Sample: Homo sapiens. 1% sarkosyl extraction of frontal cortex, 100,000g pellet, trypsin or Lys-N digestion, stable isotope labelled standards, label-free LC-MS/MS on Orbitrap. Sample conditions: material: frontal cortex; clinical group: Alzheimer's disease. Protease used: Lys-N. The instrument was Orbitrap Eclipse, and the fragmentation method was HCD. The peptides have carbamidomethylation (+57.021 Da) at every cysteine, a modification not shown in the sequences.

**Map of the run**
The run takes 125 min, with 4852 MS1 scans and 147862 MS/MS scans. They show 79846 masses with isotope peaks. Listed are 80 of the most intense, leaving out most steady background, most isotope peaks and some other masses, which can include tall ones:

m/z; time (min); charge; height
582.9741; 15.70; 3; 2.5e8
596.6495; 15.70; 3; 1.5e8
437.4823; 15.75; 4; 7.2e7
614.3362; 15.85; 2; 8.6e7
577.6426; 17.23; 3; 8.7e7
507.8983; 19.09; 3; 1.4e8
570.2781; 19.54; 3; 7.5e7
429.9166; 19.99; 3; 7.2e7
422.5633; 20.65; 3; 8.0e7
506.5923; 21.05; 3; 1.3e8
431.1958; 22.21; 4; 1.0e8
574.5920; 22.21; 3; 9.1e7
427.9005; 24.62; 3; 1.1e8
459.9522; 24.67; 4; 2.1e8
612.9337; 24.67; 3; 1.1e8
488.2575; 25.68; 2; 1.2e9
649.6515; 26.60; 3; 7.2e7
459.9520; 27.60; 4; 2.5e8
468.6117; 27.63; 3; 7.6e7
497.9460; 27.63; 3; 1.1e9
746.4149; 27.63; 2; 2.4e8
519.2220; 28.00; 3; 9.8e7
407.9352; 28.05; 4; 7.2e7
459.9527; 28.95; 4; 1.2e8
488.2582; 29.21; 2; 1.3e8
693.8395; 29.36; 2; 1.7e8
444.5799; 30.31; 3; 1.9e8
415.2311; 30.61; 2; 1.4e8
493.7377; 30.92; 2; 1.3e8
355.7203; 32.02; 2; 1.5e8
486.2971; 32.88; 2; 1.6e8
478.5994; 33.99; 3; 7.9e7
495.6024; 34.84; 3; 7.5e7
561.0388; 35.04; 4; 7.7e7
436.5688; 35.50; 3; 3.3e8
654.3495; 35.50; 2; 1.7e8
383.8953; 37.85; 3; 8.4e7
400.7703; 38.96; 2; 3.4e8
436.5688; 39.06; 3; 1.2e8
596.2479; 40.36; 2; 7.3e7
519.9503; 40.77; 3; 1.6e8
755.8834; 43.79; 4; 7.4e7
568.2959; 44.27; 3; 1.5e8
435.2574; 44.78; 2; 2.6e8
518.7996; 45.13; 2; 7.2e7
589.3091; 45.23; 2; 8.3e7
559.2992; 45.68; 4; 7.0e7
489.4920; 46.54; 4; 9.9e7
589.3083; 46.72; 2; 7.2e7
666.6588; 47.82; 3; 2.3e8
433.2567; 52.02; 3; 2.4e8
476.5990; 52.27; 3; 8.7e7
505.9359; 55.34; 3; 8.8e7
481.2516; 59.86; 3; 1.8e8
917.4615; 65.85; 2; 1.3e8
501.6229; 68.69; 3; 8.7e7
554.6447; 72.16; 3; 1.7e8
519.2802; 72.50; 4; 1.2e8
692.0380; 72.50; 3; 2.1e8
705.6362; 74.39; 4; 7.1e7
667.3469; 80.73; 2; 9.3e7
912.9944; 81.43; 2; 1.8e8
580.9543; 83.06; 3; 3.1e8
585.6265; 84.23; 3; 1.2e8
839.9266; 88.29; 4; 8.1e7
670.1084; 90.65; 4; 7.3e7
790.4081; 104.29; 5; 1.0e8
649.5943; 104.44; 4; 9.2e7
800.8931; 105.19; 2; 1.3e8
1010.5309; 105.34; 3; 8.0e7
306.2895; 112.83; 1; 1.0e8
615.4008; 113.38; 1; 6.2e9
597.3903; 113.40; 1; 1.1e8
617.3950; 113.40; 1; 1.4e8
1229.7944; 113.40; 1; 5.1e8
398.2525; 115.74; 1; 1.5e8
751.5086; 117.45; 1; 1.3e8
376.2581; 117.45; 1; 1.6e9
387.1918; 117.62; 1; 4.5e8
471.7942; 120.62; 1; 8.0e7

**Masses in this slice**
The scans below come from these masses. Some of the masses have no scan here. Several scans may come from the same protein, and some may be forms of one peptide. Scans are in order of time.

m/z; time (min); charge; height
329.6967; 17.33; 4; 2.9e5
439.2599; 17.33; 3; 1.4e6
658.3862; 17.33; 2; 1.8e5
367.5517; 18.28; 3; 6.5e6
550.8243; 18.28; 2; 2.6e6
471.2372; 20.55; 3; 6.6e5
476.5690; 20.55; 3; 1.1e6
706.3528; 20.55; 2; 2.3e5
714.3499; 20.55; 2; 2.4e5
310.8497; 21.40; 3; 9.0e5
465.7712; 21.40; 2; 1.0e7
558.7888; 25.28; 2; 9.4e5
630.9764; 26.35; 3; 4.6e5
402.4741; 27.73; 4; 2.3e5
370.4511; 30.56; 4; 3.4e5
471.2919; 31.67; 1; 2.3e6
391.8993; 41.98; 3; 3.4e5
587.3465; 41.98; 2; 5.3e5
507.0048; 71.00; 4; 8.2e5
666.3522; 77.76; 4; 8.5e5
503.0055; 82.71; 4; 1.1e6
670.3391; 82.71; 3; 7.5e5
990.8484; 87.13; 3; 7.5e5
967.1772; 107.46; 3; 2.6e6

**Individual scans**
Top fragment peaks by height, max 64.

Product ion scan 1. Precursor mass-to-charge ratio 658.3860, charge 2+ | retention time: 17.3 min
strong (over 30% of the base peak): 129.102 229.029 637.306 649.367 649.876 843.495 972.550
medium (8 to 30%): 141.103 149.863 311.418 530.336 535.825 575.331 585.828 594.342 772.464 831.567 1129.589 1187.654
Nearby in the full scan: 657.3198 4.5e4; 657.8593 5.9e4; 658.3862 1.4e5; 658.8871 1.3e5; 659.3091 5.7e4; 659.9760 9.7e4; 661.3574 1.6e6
Annotated peaks:
m/z 530.336: y(4)
m/z 535.825: b(9) 2+
m/z 585.828: y(10)-NH3 2+
m/z 594.342: y(10) 2+
m/z 649.876: prec-NH3 2+
m/z 772.464: y(6)
m/z 843.495: y(7)
m/z 972.550: y(8)
m/z 1187.654: y(10)
Putative peptide: KSKEAEIKRIN
ID confidence: almost certain, 99%
Alternative assignments: -

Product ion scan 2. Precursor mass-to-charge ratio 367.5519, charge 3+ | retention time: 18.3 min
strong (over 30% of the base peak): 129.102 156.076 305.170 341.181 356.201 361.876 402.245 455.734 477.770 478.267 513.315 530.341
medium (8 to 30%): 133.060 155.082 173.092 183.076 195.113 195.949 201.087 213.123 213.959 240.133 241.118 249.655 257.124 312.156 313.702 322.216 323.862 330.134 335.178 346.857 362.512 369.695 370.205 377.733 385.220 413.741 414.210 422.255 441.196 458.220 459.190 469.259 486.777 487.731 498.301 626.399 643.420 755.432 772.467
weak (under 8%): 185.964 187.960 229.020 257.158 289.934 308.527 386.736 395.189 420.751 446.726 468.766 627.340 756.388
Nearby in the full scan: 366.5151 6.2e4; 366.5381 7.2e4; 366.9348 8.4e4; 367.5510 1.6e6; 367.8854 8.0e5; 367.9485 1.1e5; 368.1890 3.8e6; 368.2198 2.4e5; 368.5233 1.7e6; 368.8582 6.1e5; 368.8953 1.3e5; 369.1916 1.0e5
Compared with scan 1, the neutral mass is about 215.12 Da lighter. The peaks in common include scan 1's y(4) and y(6). Moved by the same mass, divided by the ion's charge: that scan's y(10) 2+ to 486.777 (y(8) 2+ here).
Annotated peaks:
m/z 133.060: y(1)
m/z 173.092: int EA-CO
m/z 183.076: int EA-H2O
m/z 201.087: int EA
m/z 240.133: b(2)-H2O
m/z 241.118: b(2)-NH3
m/z 257.158: y(4)-NH3 2+
m/z 312.156: b(3)-NH3
m/z 313.702: y(5)-NH3 2+
m/z 322.216: y(5) 2+
m/z 361.876: prec-NH3 3+
m/z 377.733: y(6)-H2O 2+
m/z 385.220: y(3)-NH3
m/z 386.736: y(6) 2+
m/z 402.245: y(3)
m/z 413.741: y(7)-NH3 2+
m/z 422.255: y(7) 2+
m/z 441.196: b(4)-NH3
m/z 458.220: b(4)
m/z 477.770: y(8)-H2O 2+
m/z 478.267: y(8)-NH3 2+
m/z 486.777: y(8) 2+
m/z 513.315: y(4)-NH3
m/z 530.341: y(4)
m/z 626.399: y(5)-NH3
m/z 643.420: y(5)
m/z 755.432: y(6)-NH3
m/z 772.467: y(6)
Putative peptide: KEAEIKRIN
ID confidence: almost certain, 99%
Alternative assignments: -

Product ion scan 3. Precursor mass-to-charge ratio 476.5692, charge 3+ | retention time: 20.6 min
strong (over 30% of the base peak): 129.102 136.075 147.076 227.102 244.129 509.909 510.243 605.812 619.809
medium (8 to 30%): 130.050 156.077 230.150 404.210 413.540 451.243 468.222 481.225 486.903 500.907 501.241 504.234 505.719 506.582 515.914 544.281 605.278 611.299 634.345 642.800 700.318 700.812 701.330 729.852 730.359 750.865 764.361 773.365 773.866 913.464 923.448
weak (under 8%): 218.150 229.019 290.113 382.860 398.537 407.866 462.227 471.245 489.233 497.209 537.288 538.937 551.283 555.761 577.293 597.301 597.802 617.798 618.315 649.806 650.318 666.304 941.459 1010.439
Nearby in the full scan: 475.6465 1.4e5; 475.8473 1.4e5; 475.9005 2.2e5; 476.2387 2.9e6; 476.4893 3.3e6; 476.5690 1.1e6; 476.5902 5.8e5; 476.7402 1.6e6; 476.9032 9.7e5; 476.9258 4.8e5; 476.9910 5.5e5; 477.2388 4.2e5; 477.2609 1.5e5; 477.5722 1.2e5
Annotated peaks:
m/z 218.150: y(2)
m/z 451.243: b(4)
m/z 489.233: y(9) 2+
m/z 497.209: b(9)-NH3 2+
m/z 505.719: b(9) 2+
m/z 913.464: y(9)-CH4SO
m/z 1010.439: b(9)
Putative peptide: KANHPM[Oxidation]DAEVTKA
ID confidence: highly likely, 90%
Alternative assignments: -

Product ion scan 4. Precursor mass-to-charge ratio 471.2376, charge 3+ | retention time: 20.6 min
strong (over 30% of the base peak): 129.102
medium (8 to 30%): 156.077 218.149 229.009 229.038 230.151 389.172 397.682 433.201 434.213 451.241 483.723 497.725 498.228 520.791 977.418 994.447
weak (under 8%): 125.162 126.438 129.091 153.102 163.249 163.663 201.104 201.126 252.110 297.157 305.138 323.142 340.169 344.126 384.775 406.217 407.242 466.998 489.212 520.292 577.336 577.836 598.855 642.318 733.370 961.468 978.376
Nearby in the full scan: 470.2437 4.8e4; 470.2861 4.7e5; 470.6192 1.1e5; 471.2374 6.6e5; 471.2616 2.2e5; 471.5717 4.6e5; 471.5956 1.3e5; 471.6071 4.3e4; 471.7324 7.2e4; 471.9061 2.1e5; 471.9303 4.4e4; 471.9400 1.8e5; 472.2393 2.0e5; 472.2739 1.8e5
Relative to scan 3, the neutral mass is about 15.99 Da lighter. Recurring here: that scan's b(4) and y(2). Shifted by that mass, divided by the ion's charge: scan 3's b(9) to 994.447, b(9) 2+ to 497.725.
Annotated peaks:
m/z 201.126: y(2)-NH3
m/z 218.149: y(2)
m/z 297.157: b(3)-NH3
m/z 340.169: b(6) 2+
m/z 344.126: int PMD
m/z 389.172: b(7)-NH3 2+
m/z 397.682: b(7) 2+
m/z 433.201: b(8) 2+
m/z 434.213: b(4)-NH3
m/z 451.241: b(4)
m/z 489.212: b(9)-NH3 2+
m/z 497.725: b(9) 2+
m/z 498.228: b(9) 2+ iso1
m/z 642.318: y(12) 2+
m/z 733.370: y(7)
m/z 961.468: y(9)
m/z 977.418: b(9)-NH3
m/z 994.447: b(9)
Putative peptide: KANHPMDAEVTKA
ID confidence: almost certain, 99%
Alternative assignments: -

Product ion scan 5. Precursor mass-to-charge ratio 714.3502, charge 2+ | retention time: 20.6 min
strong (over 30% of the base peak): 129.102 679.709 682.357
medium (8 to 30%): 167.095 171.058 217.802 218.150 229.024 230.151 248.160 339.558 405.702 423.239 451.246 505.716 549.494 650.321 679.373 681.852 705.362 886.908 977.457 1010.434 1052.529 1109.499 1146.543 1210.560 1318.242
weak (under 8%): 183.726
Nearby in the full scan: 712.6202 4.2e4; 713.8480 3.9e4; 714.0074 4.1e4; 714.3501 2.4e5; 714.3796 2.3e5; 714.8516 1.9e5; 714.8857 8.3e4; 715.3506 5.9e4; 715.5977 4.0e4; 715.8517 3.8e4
The same neutral mass as scan 3, at another charge and at about the same time. The peaks in common include that scan's b(4), b(9), b(9) 2+ and y(2).
Annotated peaks:
m/z 218.150: y(2)
m/z 451.246: b(4)
m/z 505.716: b(9) 2+
m/z 977.457: y(9)
m/z 1010.434: b(9)
m/z 1109.499: b(10)
m/z 1210.560: b(11)
Putative peptide: KANHPM[Oxidation]DAEVTKA
ID confidence: highly likely, 90%
Alternative assignments: -

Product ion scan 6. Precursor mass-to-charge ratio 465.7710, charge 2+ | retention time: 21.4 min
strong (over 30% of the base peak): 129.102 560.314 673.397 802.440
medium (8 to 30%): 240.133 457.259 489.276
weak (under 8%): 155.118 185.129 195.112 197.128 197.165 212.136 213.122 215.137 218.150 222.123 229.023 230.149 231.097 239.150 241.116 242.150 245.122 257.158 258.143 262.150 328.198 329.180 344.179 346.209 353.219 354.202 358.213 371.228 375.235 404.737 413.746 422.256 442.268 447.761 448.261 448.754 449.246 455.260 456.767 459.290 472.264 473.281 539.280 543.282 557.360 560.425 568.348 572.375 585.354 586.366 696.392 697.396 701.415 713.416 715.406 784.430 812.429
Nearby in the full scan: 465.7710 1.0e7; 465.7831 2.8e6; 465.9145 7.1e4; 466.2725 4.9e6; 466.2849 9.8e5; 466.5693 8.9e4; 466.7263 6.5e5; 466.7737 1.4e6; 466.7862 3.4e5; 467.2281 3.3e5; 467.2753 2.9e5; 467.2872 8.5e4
Annotated peaks:
m/z 185.129: int LA
m/z 213.122: b(4)-NH3 2+
m/z 230.149: a(2)
m/z 240.133: b(2)-H2O
m/z 241.116: b(2)-NH3
m/z 245.122: y(2)-NH3
m/z 258.143: b(2)
m/z 262.150: y(2)
m/z 328.198: y(6)-H2O 2+
m/z 353.219: b(3)-H2O
m/z 354.202: b(3)-NH3
m/z 371.228: b(3)
m/z 375.235: y(3)
m/z 404.737: b(7)-NH3 2+
m/z 442.268: b(4)
m/z 456.767: prec-H2O 2+
m/z 457.259: prec-NH3 2+
m/z 489.276: y(4)
m/z 539.280: b(5)-NH3
m/z 543.282: y(5)-NH3
m/z 560.314: y(5)
m/z 673.397: y(6)
m/z 784.430: y(7)-H2O
m/z 802.440: y(7)
Putative peptide: KELANIRS
ID confidence: almost certain, 99%
Alternative assignments: -

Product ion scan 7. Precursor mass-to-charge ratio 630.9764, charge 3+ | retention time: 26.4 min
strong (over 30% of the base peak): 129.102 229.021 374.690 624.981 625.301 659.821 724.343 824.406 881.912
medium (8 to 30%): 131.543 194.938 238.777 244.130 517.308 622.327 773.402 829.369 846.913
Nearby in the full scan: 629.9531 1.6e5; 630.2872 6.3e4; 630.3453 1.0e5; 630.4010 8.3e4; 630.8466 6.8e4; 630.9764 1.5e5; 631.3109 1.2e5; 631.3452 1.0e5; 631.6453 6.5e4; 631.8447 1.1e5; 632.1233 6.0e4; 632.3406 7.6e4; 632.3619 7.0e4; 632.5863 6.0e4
Annotated peaks:
m/z 244.130: b(2)
m/z 374.690: y(7) 2+
m/z 624.981: prec-H2O 3+
m/z 625.301: prec-NH3 3+
m/z 659.821: y(13) 2+
m/z 724.343: y(14) 2+
m/z 773.402: b(7)
m/z 824.406: y(16) 2+
m/z 881.912: y(17) 2+
Putative peptide: KN[Deamidated]SLETVGTPDSGRGRSE
ID confidence: highly likely, 90%
Alternative assignments: -

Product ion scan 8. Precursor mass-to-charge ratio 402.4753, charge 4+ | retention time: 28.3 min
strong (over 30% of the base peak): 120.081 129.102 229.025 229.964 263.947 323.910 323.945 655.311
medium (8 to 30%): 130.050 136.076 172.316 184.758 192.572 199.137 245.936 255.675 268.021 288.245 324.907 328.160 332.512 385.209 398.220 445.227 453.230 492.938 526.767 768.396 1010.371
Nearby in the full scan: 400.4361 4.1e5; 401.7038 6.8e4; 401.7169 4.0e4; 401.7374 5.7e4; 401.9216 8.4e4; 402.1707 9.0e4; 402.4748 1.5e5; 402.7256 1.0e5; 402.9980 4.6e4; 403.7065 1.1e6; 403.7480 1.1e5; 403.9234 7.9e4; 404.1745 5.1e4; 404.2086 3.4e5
Annotated peaks:
m/z 120.081: immonium F
m/z 129.102: b(2) 2+
m/z 328.160: y(5) 2+
m/z 398.220: prec-NH3 4+
m/z 453.230: y(7) 2+
m/z 526.767: y(8) 2+
m/z 655.311: y(5)
m/z 768.396: y(6)
Putative peptide: KKQGIFHIHEVRD
ID confidence: highly likely, 90%
Alternative assignments: -

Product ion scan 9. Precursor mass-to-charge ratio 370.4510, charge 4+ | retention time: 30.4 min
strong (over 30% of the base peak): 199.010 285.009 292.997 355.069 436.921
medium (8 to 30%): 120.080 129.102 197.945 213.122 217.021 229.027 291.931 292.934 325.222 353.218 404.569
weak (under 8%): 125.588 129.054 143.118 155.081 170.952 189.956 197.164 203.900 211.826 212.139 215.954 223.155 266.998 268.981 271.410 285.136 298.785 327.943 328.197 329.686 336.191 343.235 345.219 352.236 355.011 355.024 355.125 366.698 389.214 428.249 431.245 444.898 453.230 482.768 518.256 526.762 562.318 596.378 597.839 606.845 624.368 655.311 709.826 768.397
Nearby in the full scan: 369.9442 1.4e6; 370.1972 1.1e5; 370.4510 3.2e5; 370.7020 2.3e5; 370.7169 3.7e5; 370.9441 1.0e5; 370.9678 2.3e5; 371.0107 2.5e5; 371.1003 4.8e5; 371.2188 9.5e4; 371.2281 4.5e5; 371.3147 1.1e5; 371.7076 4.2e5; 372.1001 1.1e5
Compared with scan 8, the neutral mass is about 128.10 Da lighter. Shared peaks include that scan's y(5), y(6), y(7) 2+ and y(8) 2+.
Annotated peaks:
m/z 120.080: b(2)-H2O 2+
m/z 389.214: y(3)
m/z 453.230: y(7) 2+
m/z 518.256: y(4)
m/z 526.762: y(8) 2+
m/z 655.311: y(5)
m/z 768.397: y(6)
Putative peptide: KQGIFHIHEVRD
ID confidence: highly likely, 90%
Alternative assignments: -

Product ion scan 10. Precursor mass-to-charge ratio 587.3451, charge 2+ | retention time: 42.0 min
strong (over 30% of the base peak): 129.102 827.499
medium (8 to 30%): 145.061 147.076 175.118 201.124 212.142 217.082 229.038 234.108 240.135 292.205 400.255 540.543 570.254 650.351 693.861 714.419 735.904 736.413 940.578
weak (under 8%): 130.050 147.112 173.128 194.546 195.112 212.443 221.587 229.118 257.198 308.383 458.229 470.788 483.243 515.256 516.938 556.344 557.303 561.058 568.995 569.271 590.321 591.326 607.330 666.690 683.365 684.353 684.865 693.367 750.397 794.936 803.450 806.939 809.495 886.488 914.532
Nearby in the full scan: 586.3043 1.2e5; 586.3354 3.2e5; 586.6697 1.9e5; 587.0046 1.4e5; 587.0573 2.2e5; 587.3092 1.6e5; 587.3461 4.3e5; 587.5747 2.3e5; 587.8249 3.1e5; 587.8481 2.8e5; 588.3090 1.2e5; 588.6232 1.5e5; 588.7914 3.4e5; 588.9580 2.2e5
Annotated peaks:
m/z 147.076: y(2)
m/z 234.108: y(3)
m/z 257.198: b(2)
m/z 470.788: b(9) 2+
m/z 556.344: b(5)
m/z 714.419: b(7)
m/z 809.495: b(8)-H2O
m/z 827.499: b(8)
m/z 940.578: b(9)
Putative peptide: KKAIN[Deamidated]GTLLSGA
ID confidence: highly likely, 95%
Alternative assignments: -

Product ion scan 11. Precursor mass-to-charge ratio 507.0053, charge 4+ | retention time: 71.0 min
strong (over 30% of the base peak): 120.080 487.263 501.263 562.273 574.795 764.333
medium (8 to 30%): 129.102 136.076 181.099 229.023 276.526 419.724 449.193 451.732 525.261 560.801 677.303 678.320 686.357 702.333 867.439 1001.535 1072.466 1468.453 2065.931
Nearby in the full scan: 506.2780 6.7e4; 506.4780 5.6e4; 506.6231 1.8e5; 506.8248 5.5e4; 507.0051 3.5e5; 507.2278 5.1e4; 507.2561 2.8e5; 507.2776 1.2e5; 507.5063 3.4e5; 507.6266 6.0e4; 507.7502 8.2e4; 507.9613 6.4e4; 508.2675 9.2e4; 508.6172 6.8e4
Annotated peaks:
m/z 120.080: immonium F
m/z 449.193: y(3)
m/z 451.732: b(9) 2+
m/z 501.263: b(10) 2+
m/z 562.273: y(4)
m/z 574.795: b(11) 2+
m/z 677.303: y(5)
m/z 764.333: y(6)
m/z 1001.535: b(10)
Putative peptide: KGDGM[Oxidation]RGLAVFISDIRNC
ID confidence: highly likely, 90%
Alternative assignments: -

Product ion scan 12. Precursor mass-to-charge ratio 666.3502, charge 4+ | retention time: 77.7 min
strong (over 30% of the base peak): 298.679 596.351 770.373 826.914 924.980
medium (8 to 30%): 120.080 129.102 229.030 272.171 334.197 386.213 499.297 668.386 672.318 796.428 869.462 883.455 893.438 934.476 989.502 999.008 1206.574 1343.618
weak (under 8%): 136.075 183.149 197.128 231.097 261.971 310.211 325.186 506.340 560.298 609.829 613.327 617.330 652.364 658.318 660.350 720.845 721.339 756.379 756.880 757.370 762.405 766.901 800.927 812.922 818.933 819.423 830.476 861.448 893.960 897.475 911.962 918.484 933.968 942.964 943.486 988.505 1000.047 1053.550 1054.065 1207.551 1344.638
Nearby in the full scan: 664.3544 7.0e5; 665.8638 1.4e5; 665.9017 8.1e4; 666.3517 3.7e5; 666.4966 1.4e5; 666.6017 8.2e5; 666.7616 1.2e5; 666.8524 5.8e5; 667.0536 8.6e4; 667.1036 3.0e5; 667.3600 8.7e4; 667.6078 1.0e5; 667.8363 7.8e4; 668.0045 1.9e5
Annotated peaks:
m/z 120.080: immonium F
m/z 197.128: int PV
m/z 231.097: int TE
m/z 272.171: y(2)
m/z 298.679: y(5) 2+
m/z 310.211: int PVL
m/z 325.186: int PLN
m/z 334.197: y(6) 2+
m/z 386.213: y(3)
m/z 499.297: y(4)
m/z 596.351: y(5)
m/z 613.327: b(5)
m/z 672.318: b(11) 2+
m/z 720.845: b(12) 2+
m/z 770.373: b(13) 2+
m/z 796.428: y(7)
m/z 826.914: b(14) 2+
m/z 861.448: b(7)
m/z 883.455: b(15) 2+
m/z 897.475: y(8)
m/z 924.980: b(16)-H2O 2+
m/z 933.968: b(16) 2+
m/z 934.476: b(16) 2+ iso1
m/z 989.502: b(17)-H2O 2+
m/z 1206.574: b(10)
m/z 1343.618: b(11)
Putative peptide: KDQLQTFSEEHPVLLTEAPLNPR
ID confidence: almost certain, 99%
Alternative assignments: -

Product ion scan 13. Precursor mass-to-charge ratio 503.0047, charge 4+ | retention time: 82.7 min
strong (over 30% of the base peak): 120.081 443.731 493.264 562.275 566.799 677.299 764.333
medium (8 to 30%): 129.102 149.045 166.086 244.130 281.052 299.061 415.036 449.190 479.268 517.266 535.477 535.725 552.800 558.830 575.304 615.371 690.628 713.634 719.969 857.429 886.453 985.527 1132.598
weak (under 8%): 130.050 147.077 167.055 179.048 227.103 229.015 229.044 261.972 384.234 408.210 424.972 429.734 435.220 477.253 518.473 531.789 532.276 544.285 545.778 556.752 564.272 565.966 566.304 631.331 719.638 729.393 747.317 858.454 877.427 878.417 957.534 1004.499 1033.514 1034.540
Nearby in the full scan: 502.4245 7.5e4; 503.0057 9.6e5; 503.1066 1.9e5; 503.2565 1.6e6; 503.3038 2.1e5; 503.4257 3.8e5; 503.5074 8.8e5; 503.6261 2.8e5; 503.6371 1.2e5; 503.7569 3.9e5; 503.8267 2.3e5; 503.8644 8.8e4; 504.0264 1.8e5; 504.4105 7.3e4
Relative to scan 11, this peptide measures about 16.00 Da lighter. Recurring here: scan 11's y(3), y(4), y(5) and y(6). Shifted by that mass, divided by the ion's charge: that scan's b(9) 2+ to 443.731, b(10) to 985.527, b(10) 2+ to 493.264, b(11) 2+ to 566.799.
Annotated peaks:
m/z 120.081: immonium F
m/z 179.048: y(1)
m/z 384.234: int IRN
m/z 408.210: b(8) 2+
m/z 435.220: b(9)-NH3 2+
m/z 443.731: b(9) 2+
m/z 449.190: y(3)
m/z 493.264: b(10) 2+
m/z 562.275: y(4)
m/z 566.799: b(11) 2+
m/z 677.299: y(5)
m/z 764.333: y(6)
m/z 858.454: a(9)
m/z 886.453: b(9)
m/z 985.527: b(10)
m/z 1132.598: b(11)
Putative peptide: KGDGMRGLAVFISDIRNC
ID confidence: almost certain, 99%
Alternative assignments: -

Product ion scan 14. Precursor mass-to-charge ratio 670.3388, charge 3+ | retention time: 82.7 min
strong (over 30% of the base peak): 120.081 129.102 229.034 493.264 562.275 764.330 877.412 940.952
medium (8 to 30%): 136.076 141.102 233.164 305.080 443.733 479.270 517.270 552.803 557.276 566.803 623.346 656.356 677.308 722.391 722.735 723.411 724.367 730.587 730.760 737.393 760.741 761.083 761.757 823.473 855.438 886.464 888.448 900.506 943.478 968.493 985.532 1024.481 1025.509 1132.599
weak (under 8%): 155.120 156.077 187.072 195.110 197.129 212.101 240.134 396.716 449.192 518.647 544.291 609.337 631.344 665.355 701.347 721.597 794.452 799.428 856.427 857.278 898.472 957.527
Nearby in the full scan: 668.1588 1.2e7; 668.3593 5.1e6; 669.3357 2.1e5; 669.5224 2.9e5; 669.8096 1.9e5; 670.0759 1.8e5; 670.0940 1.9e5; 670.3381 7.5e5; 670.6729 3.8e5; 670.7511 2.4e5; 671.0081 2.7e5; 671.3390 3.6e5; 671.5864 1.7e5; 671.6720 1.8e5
The same neutral mass as scan 13, in a different charge state and at about the same time. Shared peaks include scan 13's b(10), b(10) 2+, b(11), b(11) 2+, y(3), y(4), y(5) and y(6).
Annotated peaks:
m/z 120.081: immonium F
m/z 443.733: b(9) 2+
m/z 449.192: y(3)
m/z 493.264: b(10) 2+
m/z 562.275: y(4)
m/z 566.803: b(11) 2+
m/z 623.346: b(12) 2+
m/z 677.308: y(5)
m/z 724.367: b(14) 2+
m/z 764.330: y(6)
m/z 877.412: y(7)
m/z 886.464: b(9)
m/z 940.952: y(17) 2+
m/z 957.527: a(10)
m/z 968.493: b(10)-NH3
m/z 985.532: b(10)
m/z 1024.481: y(8)
m/z 1132.599: b(11)
Putative peptide: KGDGMRGLAVFISDIRNC
ID confidence: highly likely, 90%
Alternative assignments: -

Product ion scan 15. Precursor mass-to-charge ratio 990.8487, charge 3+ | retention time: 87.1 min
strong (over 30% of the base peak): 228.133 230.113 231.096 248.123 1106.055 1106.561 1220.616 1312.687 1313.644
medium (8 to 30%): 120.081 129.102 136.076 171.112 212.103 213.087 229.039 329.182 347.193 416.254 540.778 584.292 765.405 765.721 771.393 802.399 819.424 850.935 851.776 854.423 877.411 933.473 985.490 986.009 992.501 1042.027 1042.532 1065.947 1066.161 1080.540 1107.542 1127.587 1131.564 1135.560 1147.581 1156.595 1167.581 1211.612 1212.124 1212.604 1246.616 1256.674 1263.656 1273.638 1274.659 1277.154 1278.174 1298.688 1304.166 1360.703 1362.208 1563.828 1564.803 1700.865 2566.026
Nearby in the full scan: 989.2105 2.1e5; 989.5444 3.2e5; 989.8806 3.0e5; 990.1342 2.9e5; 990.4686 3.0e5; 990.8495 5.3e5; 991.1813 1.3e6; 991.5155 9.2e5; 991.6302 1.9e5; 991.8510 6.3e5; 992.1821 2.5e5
Annotated peaks:
m/z 120.081: immonium F
m/z 171.112: int AV
m/z 228.133: int VQ
m/z 230.113: y(2)-H2O
m/z 231.096: y(2)-NH3
m/z 248.123: y(2)
m/z 329.182: y(3)-H2O
m/z 347.193: y(3)
m/z 416.254: b(4)
m/z 540.778: b(9) 2+
m/z 584.292: b(10) 2+
m/z 802.399: b(7)-NH3
m/z 819.424: b(7)
m/z 850.935: b(15) 2+
m/z 933.473: b(8)
m/z 985.490: b(18) 2+
m/z 1042.027: b(19) 2+
m/z 1042.532: b(19) 2+ iso1
m/z 1080.540: b(9)
m/z 1106.055: b(20) 2+
m/z 1106.561: b(20) 2+ iso1
m/z 1131.564: y(21)-H2O 2+
m/z 1147.581: b(21)-H2O 2+
m/z 1156.595: b(21) 2+
m/z 1167.581: b(10)
m/z 1211.612: b(22)-H2O 2+
m/z 1212.124: b(22)-NH3 2+
m/z 1220.616: b(22) 2+
m/z 1246.616: b(11)-H2O
m/z 1277.154: b(23) 2+
m/z 1304.166: b(24)-NH3 2+
m/z 1312.687: b(24) 2+
m/z 1362.208: b(25) 2+
m/z 1563.828: b(14)
m/z 1700.865: b(15)
Putative peptide: KTSVQFQNFSPTVVHPGDLQTQLAVQT
ID confidence: almost certain, 99%
Alternative assignments: -

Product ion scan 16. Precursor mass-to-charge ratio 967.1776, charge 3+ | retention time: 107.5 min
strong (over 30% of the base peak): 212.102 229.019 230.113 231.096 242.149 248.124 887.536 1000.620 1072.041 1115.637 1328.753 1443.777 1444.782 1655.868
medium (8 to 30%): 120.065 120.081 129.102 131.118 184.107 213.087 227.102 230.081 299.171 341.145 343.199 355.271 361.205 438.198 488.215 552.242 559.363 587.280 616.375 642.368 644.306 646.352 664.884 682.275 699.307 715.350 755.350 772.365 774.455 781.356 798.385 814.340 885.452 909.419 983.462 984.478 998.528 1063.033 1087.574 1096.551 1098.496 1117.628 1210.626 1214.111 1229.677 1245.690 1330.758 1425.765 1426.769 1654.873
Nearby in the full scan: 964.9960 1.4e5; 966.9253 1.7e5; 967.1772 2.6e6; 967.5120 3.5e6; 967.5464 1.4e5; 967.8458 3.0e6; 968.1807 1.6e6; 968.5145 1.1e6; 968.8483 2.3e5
Annotated peaks:
m/z 120.065: y(1)
m/z 120.081: immonium F
m/z 184.107: int PN-CO
m/z 212.102: int PN
m/z 213.087: int DP
m/z 227.102: int PE
m/z 230.113: y(2)-H2O
m/z 231.096: y(2)-NH3
m/z 242.149: int IQ
m/z 248.124: y(2)
m/z 299.171: int GAGI
m/z 341.145: int NPE
m/z 343.199: y(3)-H2O
m/z 355.271: b(3)
m/z 361.205: y(3)
m/z 438.198: int PNPE
m/z 488.215: int PENF
m/z 552.242: int PNPEN
m/z 559.363: b(5)
m/z 587.280: int PENFV
m/z 616.375: b(6)
m/z 644.306: int PENFVG
m/z 664.884: b(13) 2+
m/z 699.307: int PNPENF
m/z 774.455: b(8)
m/z 887.536: b(9)
m/z 1000.620: b(10)
m/z 1063.033: b(20)-NH3 2+
m/z 1115.637: b(11)
m/z 1229.677: b(12)
m/z 1328.753: b(13)
m/z 1425.765: b(14)-H2O
m/z 1426.769: b(14)-NH3
m/z 1443.777: b(14)
m/z 1444.782: b(14) iso1
m/z 1654.873: b(16)
m/z 1655.868: b(16) iso1
Putative peptide: KLLGFGSALLDNVDPNPENFVGAGIIQT
ID confidence: almost certain, 99%
Alternative assignments: -

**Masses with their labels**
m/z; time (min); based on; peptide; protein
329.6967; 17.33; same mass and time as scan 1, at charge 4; KSKEAEIKRIN; AP2A1 (or a close relative)
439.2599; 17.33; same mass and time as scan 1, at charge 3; KSKEAEIKRIN; AP2A1 (or a close relative)
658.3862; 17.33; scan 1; KSKEAEIKRIN; AP2A1 (or a close relative)
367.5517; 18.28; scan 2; KEAEIKRIN; AP2A1 (or a close relative)
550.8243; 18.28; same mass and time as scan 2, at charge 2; KEAEIKRIN; AP2A1 (or a close relative)
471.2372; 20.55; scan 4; KANHPMDAEVTKA; AP2A1
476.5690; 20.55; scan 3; KANHPM[Oxidation]DAEVTKA; AP2A1
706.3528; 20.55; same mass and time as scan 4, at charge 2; KANHPMDAEVTKA; AP2A1
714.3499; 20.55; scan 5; KANHPM[Oxidation]DAEVTKA; AP2A1
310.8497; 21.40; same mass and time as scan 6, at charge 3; KELANIRS; AP2A1 (or a close relative)
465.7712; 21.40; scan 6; KELANIRS; AP2A1 (or a close relative)
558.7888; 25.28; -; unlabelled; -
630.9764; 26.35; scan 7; KN[Deamidated]SLETVGTPDSGRGRSE; SYT7 (or a close relative)
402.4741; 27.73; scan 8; KKQGIFHIHEVRD; ACOT9
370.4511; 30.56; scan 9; KQGIFHIHEVRD; ACOT9
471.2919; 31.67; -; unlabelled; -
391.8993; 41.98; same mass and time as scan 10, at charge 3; KKAIN[Deamidated]GTLLSGA; SYT7
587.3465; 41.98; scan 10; KKAIN[Deamidated]GTLLSGA; SYT7
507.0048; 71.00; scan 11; KGDGM[Oxidation]RGLAVFISDIRNC; AP2A1 (or a close relative)
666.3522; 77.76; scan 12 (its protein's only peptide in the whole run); KDQLQTFSEEHPVLLTEAPLNPR; ACTR1A (rests on one peptide)
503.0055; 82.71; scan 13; KGDGMRGLAVFISDIRNC; AP2A1 (or a close relative)
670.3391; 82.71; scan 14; KGDGMRGLAVFISDIRNC; AP2A1 (or a close relative)
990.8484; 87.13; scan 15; KTSVQFQNFSPTVVHPGDLQTQLAVQT; AP2A1
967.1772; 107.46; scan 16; KLLGFGSALLDNVDPNPENFVGAGIIQT; AP2A1

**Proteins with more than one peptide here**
- Scans 1, 2, 3, 4, 5, 6, 11, 13, 14, 15 and 16: 7 peptides of AP-2 complex subunit alpha-1 (AP2A1, O95782). These scans cover residues 6-42, 783-809 and 894-934 of its 977 residues. 4 of the peptides could also come from a close relative.
- Scans 7 and 10: 2 peptides of Isoform 2 of Synaptotagmin-7 (SYT7, O43581-2). These scans cover residues 50-79 of its 478 residues. 1 of the peptides could also come from a close relative.
- Scans 8 and 9: 2 peptides of Acyl-coenzyme A thioesterase 9, mitochondrial (ACOT9, Q9Y305). These scans cover residues 30-42 of its 439 residues.